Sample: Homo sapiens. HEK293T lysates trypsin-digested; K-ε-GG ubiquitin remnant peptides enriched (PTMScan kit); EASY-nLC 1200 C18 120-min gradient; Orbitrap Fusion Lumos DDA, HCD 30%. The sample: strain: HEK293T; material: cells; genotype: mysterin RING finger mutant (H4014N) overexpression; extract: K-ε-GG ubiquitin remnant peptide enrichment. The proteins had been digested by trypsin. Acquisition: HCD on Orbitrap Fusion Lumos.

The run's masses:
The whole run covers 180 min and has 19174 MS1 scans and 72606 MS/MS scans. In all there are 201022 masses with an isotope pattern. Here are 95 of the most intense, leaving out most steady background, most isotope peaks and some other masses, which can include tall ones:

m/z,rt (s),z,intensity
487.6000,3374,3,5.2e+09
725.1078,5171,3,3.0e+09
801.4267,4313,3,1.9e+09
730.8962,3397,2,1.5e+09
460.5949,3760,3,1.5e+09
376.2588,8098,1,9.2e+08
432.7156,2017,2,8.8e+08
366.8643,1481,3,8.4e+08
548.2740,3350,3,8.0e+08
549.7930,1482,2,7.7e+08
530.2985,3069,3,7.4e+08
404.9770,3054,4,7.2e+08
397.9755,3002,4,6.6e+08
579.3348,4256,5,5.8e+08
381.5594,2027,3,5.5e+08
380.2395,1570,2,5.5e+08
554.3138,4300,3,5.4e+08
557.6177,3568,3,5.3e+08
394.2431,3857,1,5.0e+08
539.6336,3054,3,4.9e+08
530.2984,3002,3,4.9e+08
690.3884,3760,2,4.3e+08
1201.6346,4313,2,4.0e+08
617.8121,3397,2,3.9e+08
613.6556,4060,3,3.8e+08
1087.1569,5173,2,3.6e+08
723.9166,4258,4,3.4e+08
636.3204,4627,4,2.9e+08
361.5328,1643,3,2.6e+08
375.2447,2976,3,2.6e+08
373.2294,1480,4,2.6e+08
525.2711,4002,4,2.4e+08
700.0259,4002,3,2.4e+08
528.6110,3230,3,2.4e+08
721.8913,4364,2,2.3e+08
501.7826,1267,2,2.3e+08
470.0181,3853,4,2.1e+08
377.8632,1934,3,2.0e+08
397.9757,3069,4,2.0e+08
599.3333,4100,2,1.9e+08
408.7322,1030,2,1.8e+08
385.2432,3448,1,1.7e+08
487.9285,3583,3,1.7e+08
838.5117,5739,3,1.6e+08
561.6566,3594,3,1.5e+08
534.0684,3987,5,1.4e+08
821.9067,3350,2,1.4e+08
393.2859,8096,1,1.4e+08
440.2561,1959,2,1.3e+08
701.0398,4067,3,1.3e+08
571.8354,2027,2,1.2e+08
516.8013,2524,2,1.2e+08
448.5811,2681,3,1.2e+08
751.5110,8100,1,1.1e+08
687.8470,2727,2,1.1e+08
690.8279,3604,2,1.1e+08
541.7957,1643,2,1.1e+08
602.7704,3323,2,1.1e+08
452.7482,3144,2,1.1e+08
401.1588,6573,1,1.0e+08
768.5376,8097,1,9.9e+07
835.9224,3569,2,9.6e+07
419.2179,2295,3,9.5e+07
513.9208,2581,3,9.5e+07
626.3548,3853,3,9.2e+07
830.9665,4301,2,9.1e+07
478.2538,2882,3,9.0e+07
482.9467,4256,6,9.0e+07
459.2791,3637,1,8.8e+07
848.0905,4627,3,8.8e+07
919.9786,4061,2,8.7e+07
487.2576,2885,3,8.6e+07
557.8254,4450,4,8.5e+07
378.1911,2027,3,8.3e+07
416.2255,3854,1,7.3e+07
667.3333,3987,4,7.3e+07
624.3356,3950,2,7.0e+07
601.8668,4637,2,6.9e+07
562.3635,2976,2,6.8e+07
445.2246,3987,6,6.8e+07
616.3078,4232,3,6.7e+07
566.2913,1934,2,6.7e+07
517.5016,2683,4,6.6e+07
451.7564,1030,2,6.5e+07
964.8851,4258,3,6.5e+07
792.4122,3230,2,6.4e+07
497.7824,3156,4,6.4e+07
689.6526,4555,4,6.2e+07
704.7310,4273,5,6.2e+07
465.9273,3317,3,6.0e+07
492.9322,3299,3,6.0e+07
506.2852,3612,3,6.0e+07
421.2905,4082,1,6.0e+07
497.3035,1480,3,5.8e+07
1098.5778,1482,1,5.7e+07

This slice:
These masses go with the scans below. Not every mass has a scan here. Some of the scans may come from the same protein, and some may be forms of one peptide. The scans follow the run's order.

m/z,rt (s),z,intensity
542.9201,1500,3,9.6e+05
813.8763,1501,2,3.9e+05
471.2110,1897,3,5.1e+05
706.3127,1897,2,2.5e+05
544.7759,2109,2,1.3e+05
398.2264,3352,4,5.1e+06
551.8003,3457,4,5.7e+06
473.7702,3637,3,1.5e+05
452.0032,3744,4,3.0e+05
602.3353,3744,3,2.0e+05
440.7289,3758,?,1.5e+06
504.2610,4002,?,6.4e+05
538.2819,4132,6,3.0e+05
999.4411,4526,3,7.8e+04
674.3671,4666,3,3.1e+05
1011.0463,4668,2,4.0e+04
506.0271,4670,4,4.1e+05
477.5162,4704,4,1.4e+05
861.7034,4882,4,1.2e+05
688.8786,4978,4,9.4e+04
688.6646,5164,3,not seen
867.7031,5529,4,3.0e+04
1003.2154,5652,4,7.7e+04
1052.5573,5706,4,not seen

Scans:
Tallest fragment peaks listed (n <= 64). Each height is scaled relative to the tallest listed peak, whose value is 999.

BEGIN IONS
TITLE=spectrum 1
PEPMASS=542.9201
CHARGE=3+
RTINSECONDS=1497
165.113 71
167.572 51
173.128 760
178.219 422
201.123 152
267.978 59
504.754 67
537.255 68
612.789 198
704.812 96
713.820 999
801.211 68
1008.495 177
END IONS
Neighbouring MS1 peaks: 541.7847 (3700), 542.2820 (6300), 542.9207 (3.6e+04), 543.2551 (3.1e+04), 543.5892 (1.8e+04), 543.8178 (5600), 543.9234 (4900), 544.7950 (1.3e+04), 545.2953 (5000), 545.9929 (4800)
Fragment annotation:
- y8+, 1008.50
- y8++, 504.75
- y10++ +SE, 612.79
- y12++ +SD, 713.82
- b2+ +SL, 201.12
- y12-H2O++, 704.81
- a2+, 173.13
Proposed sequence: SLSDSESDDSK[+114.0429]SKK - 30%; SLSDSESDDSKSK[+114.0429]K - 30%
Positional isomers that this scan does not fully resolve.

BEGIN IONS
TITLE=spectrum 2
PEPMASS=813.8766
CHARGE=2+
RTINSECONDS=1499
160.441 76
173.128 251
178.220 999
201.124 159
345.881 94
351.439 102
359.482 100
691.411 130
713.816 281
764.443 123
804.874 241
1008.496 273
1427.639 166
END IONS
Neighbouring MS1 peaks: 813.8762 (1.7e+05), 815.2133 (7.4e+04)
Fragment annotation:
- y5+, 691.41
- y8+ +SDD, 1008.50
- y12++, 713.82
- b2+ +SL, 201.12
- a2+, 173.13
- parent-H2O++, 804.87
Proposed sequence: SLSDSESDDSK[+114.0429]SKK - 30%; SLSDSESDDSKSK[+114.0429]K - 30%
Positional isomers that this scan does not fully resolve.

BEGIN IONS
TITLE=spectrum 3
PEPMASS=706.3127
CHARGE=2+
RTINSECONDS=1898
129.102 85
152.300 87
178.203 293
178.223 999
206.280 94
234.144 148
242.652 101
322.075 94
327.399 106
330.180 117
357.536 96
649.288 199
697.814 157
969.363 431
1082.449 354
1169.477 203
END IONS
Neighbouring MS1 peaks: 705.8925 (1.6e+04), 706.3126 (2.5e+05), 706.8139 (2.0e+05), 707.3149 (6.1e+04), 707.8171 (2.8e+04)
Fragment annotation:
- y2+ +SK, 234.14
- y9+, 969.36
- y10+ +L, 1082.45
- y11+ +S, 1169.48
- b2+ +K[+114.0429]S, 330.18
- y1-H2O+, 129.10
Proposed sequence: K[+114.0429]SLSDSESDDSK - 90%

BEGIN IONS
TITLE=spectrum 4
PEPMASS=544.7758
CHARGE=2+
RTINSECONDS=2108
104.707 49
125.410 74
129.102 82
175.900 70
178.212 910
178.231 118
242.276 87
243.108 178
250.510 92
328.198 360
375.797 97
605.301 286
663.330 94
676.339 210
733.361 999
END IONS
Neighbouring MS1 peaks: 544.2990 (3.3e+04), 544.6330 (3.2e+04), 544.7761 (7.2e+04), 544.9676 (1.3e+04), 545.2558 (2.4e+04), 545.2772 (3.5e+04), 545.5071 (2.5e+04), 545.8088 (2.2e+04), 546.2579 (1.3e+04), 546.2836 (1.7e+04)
Fragment annotation: no ion series assigned
Proposed sequence: none found

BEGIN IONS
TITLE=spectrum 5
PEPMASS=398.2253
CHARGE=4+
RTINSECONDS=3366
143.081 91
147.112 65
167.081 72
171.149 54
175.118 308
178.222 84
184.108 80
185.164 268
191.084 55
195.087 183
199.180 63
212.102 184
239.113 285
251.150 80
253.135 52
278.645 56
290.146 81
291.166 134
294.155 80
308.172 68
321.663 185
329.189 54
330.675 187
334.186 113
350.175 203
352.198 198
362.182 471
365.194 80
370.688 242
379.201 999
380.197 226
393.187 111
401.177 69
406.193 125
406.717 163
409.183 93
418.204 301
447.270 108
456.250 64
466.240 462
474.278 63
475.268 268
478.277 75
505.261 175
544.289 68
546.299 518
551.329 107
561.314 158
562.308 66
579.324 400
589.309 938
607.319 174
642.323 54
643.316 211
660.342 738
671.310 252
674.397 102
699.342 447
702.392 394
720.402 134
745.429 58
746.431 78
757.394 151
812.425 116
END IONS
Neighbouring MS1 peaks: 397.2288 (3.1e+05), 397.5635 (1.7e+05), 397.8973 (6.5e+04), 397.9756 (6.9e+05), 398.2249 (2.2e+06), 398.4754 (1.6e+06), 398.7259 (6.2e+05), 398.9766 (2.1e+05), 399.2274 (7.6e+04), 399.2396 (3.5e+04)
Fragment annotation:
- y1+ +R, 175.12
- y2+ +D, 290.15
- y3+ +Q, 418.20
- y4+ +K, 546.30
- y5+ +N, 660.34
- y5++, 330.68
- y6+ +P, 757.39
- y6++, 379.20
- y6+++, 253.14
- b3+ +ELH, 380.20
- b5+ +IN, 607.32
- b6+ +L, 720.40
- y3-NH3+, 401.18
- y5-NH3+, 643.32
- y6-NH3++, 370.69
- b3-H2O+, 362.18
- b4-H2O+, 475.27
- b5-H2O+, 589.31
- b6-H2O+, 702.39
- a3+, 352.20
- a5+, 579.32
- int. PN-CO, 184.11
- int. PN, 212.10
- int. LH, 251.15
- int. HIN, 365.19
- int. LHIN, 478.28
Proposed sequence: ELHINLIPNKQDR - 99%

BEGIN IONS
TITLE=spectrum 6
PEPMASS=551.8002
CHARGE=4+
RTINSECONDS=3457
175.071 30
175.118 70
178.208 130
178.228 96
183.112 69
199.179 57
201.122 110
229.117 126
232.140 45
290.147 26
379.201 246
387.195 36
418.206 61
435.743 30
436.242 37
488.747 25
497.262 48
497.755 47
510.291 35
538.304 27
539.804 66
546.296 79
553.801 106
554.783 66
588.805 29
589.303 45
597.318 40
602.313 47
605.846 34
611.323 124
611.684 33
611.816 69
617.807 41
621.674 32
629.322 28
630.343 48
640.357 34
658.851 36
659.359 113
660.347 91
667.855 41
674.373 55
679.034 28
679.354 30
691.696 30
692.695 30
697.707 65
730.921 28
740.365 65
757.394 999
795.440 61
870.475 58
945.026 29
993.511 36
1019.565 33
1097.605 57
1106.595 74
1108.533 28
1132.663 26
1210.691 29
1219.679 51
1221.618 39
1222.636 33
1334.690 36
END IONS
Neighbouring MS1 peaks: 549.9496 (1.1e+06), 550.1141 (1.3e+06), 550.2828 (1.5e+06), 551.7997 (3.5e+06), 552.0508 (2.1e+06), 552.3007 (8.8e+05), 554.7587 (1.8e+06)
Compared with scan 5, this peptide measures about 614.30 Da heavier. Shared peaks include that scan's y1+, y2+, y3+, y4+, y5+, y6+ and y6++. Moved by the same mass: scan 5's b5+ to 1221.62 (b10+ here), b6+ to 1334.69 (b11+ here).
Fragment annotation:
- y1+ +R, 175.12
- y2+ +D, 290.15
- y3+ +Q, 418.21
- y4+ +K, 546.30
- y5+ +N, 660.35
- y6+ +P, 757.39
- y6++, 379.20
- y7+ +I, 870.48
- y7++, 435.74
- y9+ +NL, 1097.61
- y10+ +I, 1210.69
- y10++, 605.85
- y11++ +H, 674.37
- y12++ +L, 730.92
- y13++ +E, 795.44
- y15++ +GK[+114.0429], 945.03
- y15+++, 630.34
- y16+++ +S, 659.36
- y17+++ +D, 697.71
- b2+ +LD, 229.12
- b8++, 497.76
- b10+ +IN, 1221.62
- b10++, 611.32
- b11+ +L, 1334.69
- b11++, 667.86
- y6-NH3+, 740.37
- b8-H2O++, 488.75
- b10-H2O++, 602.31
- b11-H2O++, 658.85
- a2+, 201.12
- int. SGK[+114.0429], 387.20
Proposed sequence: LDSGK[+114.0429]ELHINLIPNKQDR - 99%

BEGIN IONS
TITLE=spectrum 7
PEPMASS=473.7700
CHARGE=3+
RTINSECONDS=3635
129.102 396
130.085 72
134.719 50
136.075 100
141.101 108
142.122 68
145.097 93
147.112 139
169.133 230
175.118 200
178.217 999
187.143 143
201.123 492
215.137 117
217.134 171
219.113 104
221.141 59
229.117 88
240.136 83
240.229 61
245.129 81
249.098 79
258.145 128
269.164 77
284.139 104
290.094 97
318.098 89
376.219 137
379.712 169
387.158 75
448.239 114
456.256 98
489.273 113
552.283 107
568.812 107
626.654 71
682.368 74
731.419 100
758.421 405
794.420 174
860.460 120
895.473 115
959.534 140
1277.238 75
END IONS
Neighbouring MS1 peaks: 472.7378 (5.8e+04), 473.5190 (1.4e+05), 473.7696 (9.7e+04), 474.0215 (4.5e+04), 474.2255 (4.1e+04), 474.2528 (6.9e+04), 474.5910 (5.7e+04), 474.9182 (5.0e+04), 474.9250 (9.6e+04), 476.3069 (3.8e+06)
Fragment annotation: no ion series assigned
Proposed sequence: unassigned

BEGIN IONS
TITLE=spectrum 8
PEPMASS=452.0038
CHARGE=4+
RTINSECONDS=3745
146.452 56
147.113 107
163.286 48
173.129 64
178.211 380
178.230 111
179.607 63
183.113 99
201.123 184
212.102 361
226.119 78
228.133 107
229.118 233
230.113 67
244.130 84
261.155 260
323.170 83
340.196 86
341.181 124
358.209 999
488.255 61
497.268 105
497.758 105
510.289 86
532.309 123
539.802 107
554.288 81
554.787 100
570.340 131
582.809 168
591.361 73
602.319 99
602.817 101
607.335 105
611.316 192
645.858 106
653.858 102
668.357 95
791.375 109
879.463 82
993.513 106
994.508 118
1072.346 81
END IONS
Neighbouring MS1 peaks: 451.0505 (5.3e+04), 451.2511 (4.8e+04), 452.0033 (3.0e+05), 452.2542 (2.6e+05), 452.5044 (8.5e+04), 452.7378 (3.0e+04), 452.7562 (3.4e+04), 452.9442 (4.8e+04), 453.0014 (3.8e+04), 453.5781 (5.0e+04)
Relative to scan 6, the neutral mass is about 399.19 Da lighter. Shared peaks include that scan's b2+, b8++ and b10++. Shifted by that mass, divided by the ion's charge: scan 6's y4+ to 147.11 (y1+ here), y5+ to 261.16 (y2+ here), y6+ to 358.21 (y3+ here), y6++ to 179.61 (y3++ here).
Fragment annotation:
- y1+ +K, 147.11
- y2+ +N, 261.16
- y3+ +P, 358.21
- y3++, 179.61
- b2+ +LD, 229.12
- b8+, 994.51
- b8++, 497.76
- b9++ +I, 554.29
- b10++ +N, 611.32
- y2-NH3+, 244.13
- y3-H2O+, 340.20
- y3-NH3+, 341.18
- a2+, 201.12
- int. PN, 212.10
- int. IN, 228.13
- b9++ isotope, 554.79
Proposed sequence: LDSGK[+114.0429]ELHINLIPNK - 99%

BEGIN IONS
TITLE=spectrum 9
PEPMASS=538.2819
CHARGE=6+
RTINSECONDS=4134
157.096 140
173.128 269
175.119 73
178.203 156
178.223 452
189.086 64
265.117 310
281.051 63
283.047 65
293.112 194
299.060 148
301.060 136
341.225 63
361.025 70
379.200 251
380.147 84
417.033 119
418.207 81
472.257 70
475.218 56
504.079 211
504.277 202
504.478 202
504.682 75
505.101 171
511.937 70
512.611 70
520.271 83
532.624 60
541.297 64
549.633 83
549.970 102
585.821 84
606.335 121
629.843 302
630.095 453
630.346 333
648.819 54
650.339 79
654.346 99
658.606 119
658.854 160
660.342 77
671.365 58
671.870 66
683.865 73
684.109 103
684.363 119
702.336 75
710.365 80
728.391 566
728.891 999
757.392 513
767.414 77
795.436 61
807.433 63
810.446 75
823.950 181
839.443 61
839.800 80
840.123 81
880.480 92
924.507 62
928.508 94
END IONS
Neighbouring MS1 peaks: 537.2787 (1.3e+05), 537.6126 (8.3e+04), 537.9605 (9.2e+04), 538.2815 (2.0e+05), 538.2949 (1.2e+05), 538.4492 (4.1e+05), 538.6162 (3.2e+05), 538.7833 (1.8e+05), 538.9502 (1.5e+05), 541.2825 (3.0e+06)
Fragment annotation:
- y1+ +R, 175.12
- y3+ +QD, 418.21
- y5+ +NK, 660.34
- y6+ +P, 757.39
- y6++, 379.20
- y13++, 795.44
- y15+++ +GK[+114.0429], 630.35
- y21+++, 839.44
- b2+ +YE, 293.11
- b3+ +S, 380.15
- b4-H2O+, 475.22
- a2+, 265.12
- int. PSKLD, 541.30
Proposed sequence: YESLTDPSKLDSGK[+114.0429]ELHINLIPNKQDR - 45%; YESLTDPSK[+114.0429]LDSGKELHINLIPNKQDR - 45%
Positional isomers that this scan does not fully resolve.

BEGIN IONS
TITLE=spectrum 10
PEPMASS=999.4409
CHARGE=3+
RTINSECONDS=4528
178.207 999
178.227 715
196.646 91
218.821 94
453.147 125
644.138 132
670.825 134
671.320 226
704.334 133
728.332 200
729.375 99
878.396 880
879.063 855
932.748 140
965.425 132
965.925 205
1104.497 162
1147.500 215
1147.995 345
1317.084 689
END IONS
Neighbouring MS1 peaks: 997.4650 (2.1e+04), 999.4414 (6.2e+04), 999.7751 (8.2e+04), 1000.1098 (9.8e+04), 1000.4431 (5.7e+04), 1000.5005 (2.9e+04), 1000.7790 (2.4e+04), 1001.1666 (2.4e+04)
Fragment annotation:
- y12++, 670.83
- y13++ +D, 728.33
- y17++, 965.43
- y20++ +SYN, 1147.50
- y22++ +PK[+114.0429], 1317.08
- y22+++, 878.40
- y23+++ +Y, 932.75
- int. PK[+114.0429]SYN, 704.33
- y17++ isotope, 965.93
- y20++ isotope, 1148.00
Proposed sequence: [+42.0106]-SAYPK[+114.0429]SYNPFDDDGEDEGARPAPWR - 60%

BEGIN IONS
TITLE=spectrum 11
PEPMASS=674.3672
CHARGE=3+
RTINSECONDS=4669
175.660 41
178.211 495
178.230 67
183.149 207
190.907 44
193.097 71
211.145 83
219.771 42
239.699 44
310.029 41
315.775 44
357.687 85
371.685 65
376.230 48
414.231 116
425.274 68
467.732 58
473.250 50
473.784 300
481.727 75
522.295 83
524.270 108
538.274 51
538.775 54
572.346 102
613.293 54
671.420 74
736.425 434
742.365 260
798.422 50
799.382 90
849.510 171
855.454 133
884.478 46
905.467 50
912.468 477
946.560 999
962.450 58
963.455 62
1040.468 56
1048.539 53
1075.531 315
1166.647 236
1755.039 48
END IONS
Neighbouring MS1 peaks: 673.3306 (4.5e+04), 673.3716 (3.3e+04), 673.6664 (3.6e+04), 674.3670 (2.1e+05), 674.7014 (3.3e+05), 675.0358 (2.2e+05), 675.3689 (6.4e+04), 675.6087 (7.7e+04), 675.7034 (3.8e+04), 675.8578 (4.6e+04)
Fragment annotation:
- y4+, 522.30
- y6+ +TL, 736.43
- y7+ +I, 849.51
- y8+ +P, 946.56
- y8++, 473.78
- y10+ +GY, 1166.65
- b5+, 742.37
- b5++, 371.69
- b6+ +I, 855.45
- b7+ +G, 912.47
- b8+ +Y, 1075.53
- b8++, 538.27
- a7+, 884.48
- int. PI-CO, 183.15
- int. PI, 211.15
- int. PITL, 425.27
- int. PITLF, 572.35
- b8++ isotope, 538.78
Proposed sequence: K[+114.0429]HSQFIGYPITLFVEK - 90%

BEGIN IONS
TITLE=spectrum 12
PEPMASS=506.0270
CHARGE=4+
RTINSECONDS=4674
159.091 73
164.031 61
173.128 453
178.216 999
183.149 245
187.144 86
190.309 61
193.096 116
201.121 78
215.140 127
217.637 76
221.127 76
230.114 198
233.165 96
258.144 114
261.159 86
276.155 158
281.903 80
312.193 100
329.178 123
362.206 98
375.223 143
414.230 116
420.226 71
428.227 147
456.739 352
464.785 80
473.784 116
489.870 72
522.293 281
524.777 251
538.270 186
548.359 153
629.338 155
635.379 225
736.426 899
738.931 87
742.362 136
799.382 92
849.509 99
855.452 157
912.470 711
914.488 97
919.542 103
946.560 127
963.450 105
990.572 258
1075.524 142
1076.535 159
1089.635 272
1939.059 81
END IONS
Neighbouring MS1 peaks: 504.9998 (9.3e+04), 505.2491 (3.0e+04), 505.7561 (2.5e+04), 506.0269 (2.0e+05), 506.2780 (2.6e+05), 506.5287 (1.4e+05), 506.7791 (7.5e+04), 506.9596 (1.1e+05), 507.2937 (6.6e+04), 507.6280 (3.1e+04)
Same neutral mass as scan 11, in a different charge state and at about the same time. Recurring here: that scan's b7+, b8+, b8++, y4+, y6+, y7+, y8+ and y8++.
Fragment annotation:
- y2+ +EK, 276.16
- y3+ +V, 375.22
- y4+ +F, 522.29
- y5+ +L, 635.38
- y6+ +T, 736.43
- y7+ +I, 849.51
- y8+ +P, 946.56
- y8++, 473.78
- b5+, 742.36
- b6+ +I, 855.45
- b6++, 428.23
- b7+ +G, 912.47
- b7++, 456.74
- b8+ +Y, 1075.52
- b8++, 538.27
- y2-H2O+, 258.14
- int. IT-CO, 187.14
- int. IT, 215.14
- int. FI-CO, 233.17
- int. FI, 261.16
- int. PIT, 312.19
- int. TLF, 362.21
- b8+ isotope, 1076.54
Proposed sequence: K[+114.0429]HSQFIGYPITLFVEK - 99%

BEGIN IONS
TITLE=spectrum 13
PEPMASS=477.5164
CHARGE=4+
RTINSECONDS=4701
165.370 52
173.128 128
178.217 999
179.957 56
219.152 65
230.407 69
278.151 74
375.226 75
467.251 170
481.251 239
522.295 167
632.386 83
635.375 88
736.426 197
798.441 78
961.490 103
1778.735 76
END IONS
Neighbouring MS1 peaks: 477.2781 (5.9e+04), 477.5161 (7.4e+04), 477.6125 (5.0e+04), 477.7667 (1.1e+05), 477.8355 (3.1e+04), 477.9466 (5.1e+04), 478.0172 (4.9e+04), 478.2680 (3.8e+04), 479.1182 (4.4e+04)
Relative to scan 12, the neutral mass is about 114.04 Da lighter. Shared peaks include that scan's y3+, y4+, y5+ and y6+. Shifted by that mass: scan 12's b7+ to 798.44, b8+ to 961.49.
Fragment annotation:
- y3+ +VEK, 375.23
- y4+ +F, 522.30
- y5+ +L, 635.38
- y6+ +T, 736.43
- b4+, 481.25
- b7+ +FIG, 798.44
- b8+ +Y, 961.49
Proposed sequence: KHSQFIGYPITLFVEK - 90%

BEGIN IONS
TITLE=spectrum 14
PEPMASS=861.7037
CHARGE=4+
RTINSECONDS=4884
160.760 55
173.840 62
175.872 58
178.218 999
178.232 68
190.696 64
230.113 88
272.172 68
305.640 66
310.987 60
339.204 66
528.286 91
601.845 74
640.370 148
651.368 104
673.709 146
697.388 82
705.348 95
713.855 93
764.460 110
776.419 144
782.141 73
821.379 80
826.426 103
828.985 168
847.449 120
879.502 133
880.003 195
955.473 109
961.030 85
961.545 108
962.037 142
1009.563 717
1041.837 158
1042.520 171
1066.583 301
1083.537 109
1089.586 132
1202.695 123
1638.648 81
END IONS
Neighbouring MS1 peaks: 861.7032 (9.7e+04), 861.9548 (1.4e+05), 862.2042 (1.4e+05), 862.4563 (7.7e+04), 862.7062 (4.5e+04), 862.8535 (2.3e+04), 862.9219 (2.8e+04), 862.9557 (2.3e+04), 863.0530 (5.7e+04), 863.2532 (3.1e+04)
Fragment annotation:
- y6+, 776.42
- y7+ +A, 847.45
- y8+ +K[+114.0429], 1089.59
- y9+ +L, 1202.70
- y9++, 601.85
- y10++ +V, 651.37
- y12++ +LL, 764.46
- y13++ +E, 828.99
- y14++ +T, 879.50
- y15++ +Y, 961.03
- y16++ +P, 1009.56
- y17++ +N, 1066.58
- b6+, 640.37
- b7+ +G, 697.39
- b8+ +E, 826.43
- b9+ +E, 955.47
- b10+ +Q, 1083.54
- int. QT, 230.11
- int. PLQ, 339.20
- y14++ isotope, 880.00
Proposed sequence: SPLQTIGEEQTQNPYTELLVLK[+114.0429]AHHDIVR - 99%

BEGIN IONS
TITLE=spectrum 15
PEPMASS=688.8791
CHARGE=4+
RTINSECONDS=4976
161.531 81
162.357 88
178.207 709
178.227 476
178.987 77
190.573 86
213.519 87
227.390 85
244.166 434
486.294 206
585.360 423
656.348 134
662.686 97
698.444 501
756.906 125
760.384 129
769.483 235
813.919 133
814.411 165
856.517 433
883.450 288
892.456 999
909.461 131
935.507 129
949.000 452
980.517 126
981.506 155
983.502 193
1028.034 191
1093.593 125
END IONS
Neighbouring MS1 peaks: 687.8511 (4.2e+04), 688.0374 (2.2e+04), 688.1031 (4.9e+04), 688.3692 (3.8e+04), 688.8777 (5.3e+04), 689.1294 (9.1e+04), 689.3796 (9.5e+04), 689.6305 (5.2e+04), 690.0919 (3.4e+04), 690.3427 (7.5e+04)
Fragment annotation:
- y2+ +PK, 244.17
- y4+ +EI, 486.29
- y5+ +V, 585.36
- y6+ +L, 698.44
- y7+ +A, 769.48
- y8+ +S, 856.52
- b15++, 892.46
- b16++ +I, 949.00
- b18++ +SA, 1028.03
- b15-H2O++, 883.45
- b17-H2O++, 983.50
Proposed sequence: KLDLLC[+57.0215]K[+114.0429]TSHLSDTGISALVEIPK - 70%; K[+114.0429]LDLLC[+57.0215]KTSHLSDTGISALVEIPK - 20%
Positional isomers that this scan does not fully resolve.

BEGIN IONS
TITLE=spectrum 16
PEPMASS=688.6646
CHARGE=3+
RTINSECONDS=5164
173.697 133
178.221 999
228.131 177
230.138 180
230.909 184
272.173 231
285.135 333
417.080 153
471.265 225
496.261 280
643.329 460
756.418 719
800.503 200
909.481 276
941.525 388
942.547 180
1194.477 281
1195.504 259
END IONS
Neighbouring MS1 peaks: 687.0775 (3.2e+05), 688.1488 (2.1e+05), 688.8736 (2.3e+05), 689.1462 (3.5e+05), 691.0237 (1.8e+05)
Fragment annotation: no ion series assigned
Proposed sequence: not identified

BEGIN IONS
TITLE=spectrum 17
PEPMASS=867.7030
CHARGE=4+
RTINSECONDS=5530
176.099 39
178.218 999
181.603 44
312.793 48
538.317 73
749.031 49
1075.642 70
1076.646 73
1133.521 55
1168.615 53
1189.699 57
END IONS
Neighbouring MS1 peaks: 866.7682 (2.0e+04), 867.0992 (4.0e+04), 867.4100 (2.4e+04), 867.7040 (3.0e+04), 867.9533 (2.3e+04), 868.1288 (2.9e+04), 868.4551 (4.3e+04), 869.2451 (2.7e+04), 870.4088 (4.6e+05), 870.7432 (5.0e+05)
Fragment annotation:
- y9+, 1075.64
- y9++, 538.32
- y10+ +N, 1189.70
- y9+ isotope, 1076.65
Proposed sequence: EPQGLAEK[+114.0429]SPLQTIGEEQTQNPYTELLVLK - 60%

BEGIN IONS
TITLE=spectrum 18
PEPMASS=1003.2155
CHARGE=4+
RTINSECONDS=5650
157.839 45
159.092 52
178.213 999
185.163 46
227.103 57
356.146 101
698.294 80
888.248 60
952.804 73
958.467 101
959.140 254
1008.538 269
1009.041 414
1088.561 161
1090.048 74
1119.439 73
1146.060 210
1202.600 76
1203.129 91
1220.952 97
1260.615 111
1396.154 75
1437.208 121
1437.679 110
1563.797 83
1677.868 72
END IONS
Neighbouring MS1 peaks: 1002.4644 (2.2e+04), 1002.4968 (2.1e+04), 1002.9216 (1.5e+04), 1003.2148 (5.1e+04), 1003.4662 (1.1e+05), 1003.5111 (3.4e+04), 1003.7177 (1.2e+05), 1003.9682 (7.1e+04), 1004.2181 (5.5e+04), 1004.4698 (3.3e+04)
Fragment annotation:
- y13+, 1563.80
- y17++, 1008.54
- y18++ +C[+57.0215], 1088.56
- y19++ +D, 1146.06
- y20++ +L, 1202.60
- y24++, 1437.21
- y24+++, 958.47
- b10-H2O+, 1119.44
- int. EPE, 356.15
- int. PEENLD, 698.29
- Imm-W, 159.09
- y17++ isotope, 1009.04
Proposed sequence: GFTDADNTWEPEENLDC[+57.0215]PELIEAFLNSQKAGK[+114.0429]EK - 30%; GFTDADNTWEPEENLDC[+57.0215]PELIEAFLNSQK[+114.0429]AGKEK - 25%
Positional isomers that this scan does not fully resolve.

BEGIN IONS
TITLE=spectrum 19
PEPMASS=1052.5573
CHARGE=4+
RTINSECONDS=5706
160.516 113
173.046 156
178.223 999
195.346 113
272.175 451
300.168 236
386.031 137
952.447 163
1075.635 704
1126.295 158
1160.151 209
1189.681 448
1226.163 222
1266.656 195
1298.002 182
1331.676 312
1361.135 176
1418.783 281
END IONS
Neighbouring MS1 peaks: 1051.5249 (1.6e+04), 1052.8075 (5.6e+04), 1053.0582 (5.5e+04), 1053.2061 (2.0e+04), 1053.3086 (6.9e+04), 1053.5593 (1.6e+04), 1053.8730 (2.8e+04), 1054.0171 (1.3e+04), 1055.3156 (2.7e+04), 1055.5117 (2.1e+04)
Fragment annotation:
- y9+, 1075.64
- y10+ +N, 1189.68
- y12+ +TQ, 1418.78
- b2+ +WL, 300.17
- b23++, 1266.66
- a2+, 272.18
Proposed sequence: WLIGGGREPQGLAEK[+114.0429]SPLQTIGEEQTQNPYTELLVLK - 60%

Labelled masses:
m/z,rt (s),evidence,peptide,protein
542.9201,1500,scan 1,SLSDSESDDSK[+114.0429]SKK (only a guess),"CBX3, if the peptide is right"
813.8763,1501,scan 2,SLSDSESDDSK[+114.0429]SKK (only a guess),"CBX3, if the peptide is right"
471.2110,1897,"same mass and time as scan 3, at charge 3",K[+114.0429]SLSDSESDDSK,CBX3
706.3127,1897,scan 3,K[+114.0429]SLSDSESDDSK,CBX3
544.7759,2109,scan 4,unlabelled,-
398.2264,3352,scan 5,ELHINLIPNKQDR,HSP90AA1
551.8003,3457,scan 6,LDSGK[+114.0429]ELHINLIPNKQDR,HSP90AA1
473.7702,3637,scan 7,unlabelled,-
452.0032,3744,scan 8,LDSGK[+114.0429]ELHINLIPNK,HSP90AA1 (or a close relative)
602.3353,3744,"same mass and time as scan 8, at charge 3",LDSGK[+114.0429]ELHINLIPNK,HSP90AA1 (or a close relative)
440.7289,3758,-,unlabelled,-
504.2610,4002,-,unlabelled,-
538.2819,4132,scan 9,YESLTDPSKLDSGK[+114.0429]ELHINLIPNKQDR (site uncertain),HSP90AA1
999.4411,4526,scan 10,[+42.0106]-SAYPK[+114.0429]SYNPFDDDGEDEGARPAPWR (uncertain),"SNAP29, if the peptide is right"
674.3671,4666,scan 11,K[+114.0429]HSQFIGYPITLFVEK,HSP90AA1 (or a close relative)
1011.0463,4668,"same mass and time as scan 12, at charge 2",K[+114.0429]HSQFIGYPITLFVEK,HSP90AA1 (or a close relative)
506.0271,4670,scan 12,K[+114.0429]HSQFIGYPITLFVEK,HSP90AA1 (or a close relative)
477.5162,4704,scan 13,KHSQFIGYPITLFVEK,HSP90AA1 (or a close relative)
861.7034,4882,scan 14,SPLQTIGEEQTQNPYTELLVLK[+114.0429]AHHDIVR,WDR41
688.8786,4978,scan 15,KLDLLC[+57.0215]K[+114.0429]TSHLSDTGISALVEIPK (site uncertain),WDR41
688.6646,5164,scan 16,unlabelled,-
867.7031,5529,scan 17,EPQGLAEK[+114.0429]SPLQTIGEEQTQNPYTELLVLK (uncertain),"WDR41, if the peptide is right"
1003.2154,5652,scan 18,GFTDADNTWEPEENLDC[+57.0215]PELIEAFLNSQKAGK[+114.0429]EK (only a guess),"CBX3, if the peptide is right"
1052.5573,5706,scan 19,WLIGGGREPQGLAEK[+114.0429]SPLQTIGEEQTQNPYTELLVLK (uncertain),"WDR41, if the peptide is right"

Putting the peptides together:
- Scans 5, 6, 8, 9, 11, 12 and 13: 5 peptides of Heat shock protein HSP 90-alpha (HSP90AA1, P07900). These scans cover residues 61-87 and 209-224 of its 732 residues. 2 of the peptides could also come from a close relative.
- Scans 14 and 15: 2 peptides of WD repeat-containing protein 41 (WDR41, Q9HAD4). These scans cover residues 19-47 and 161-184 of its 459 residues. Scans 17 and 19 may belong here too.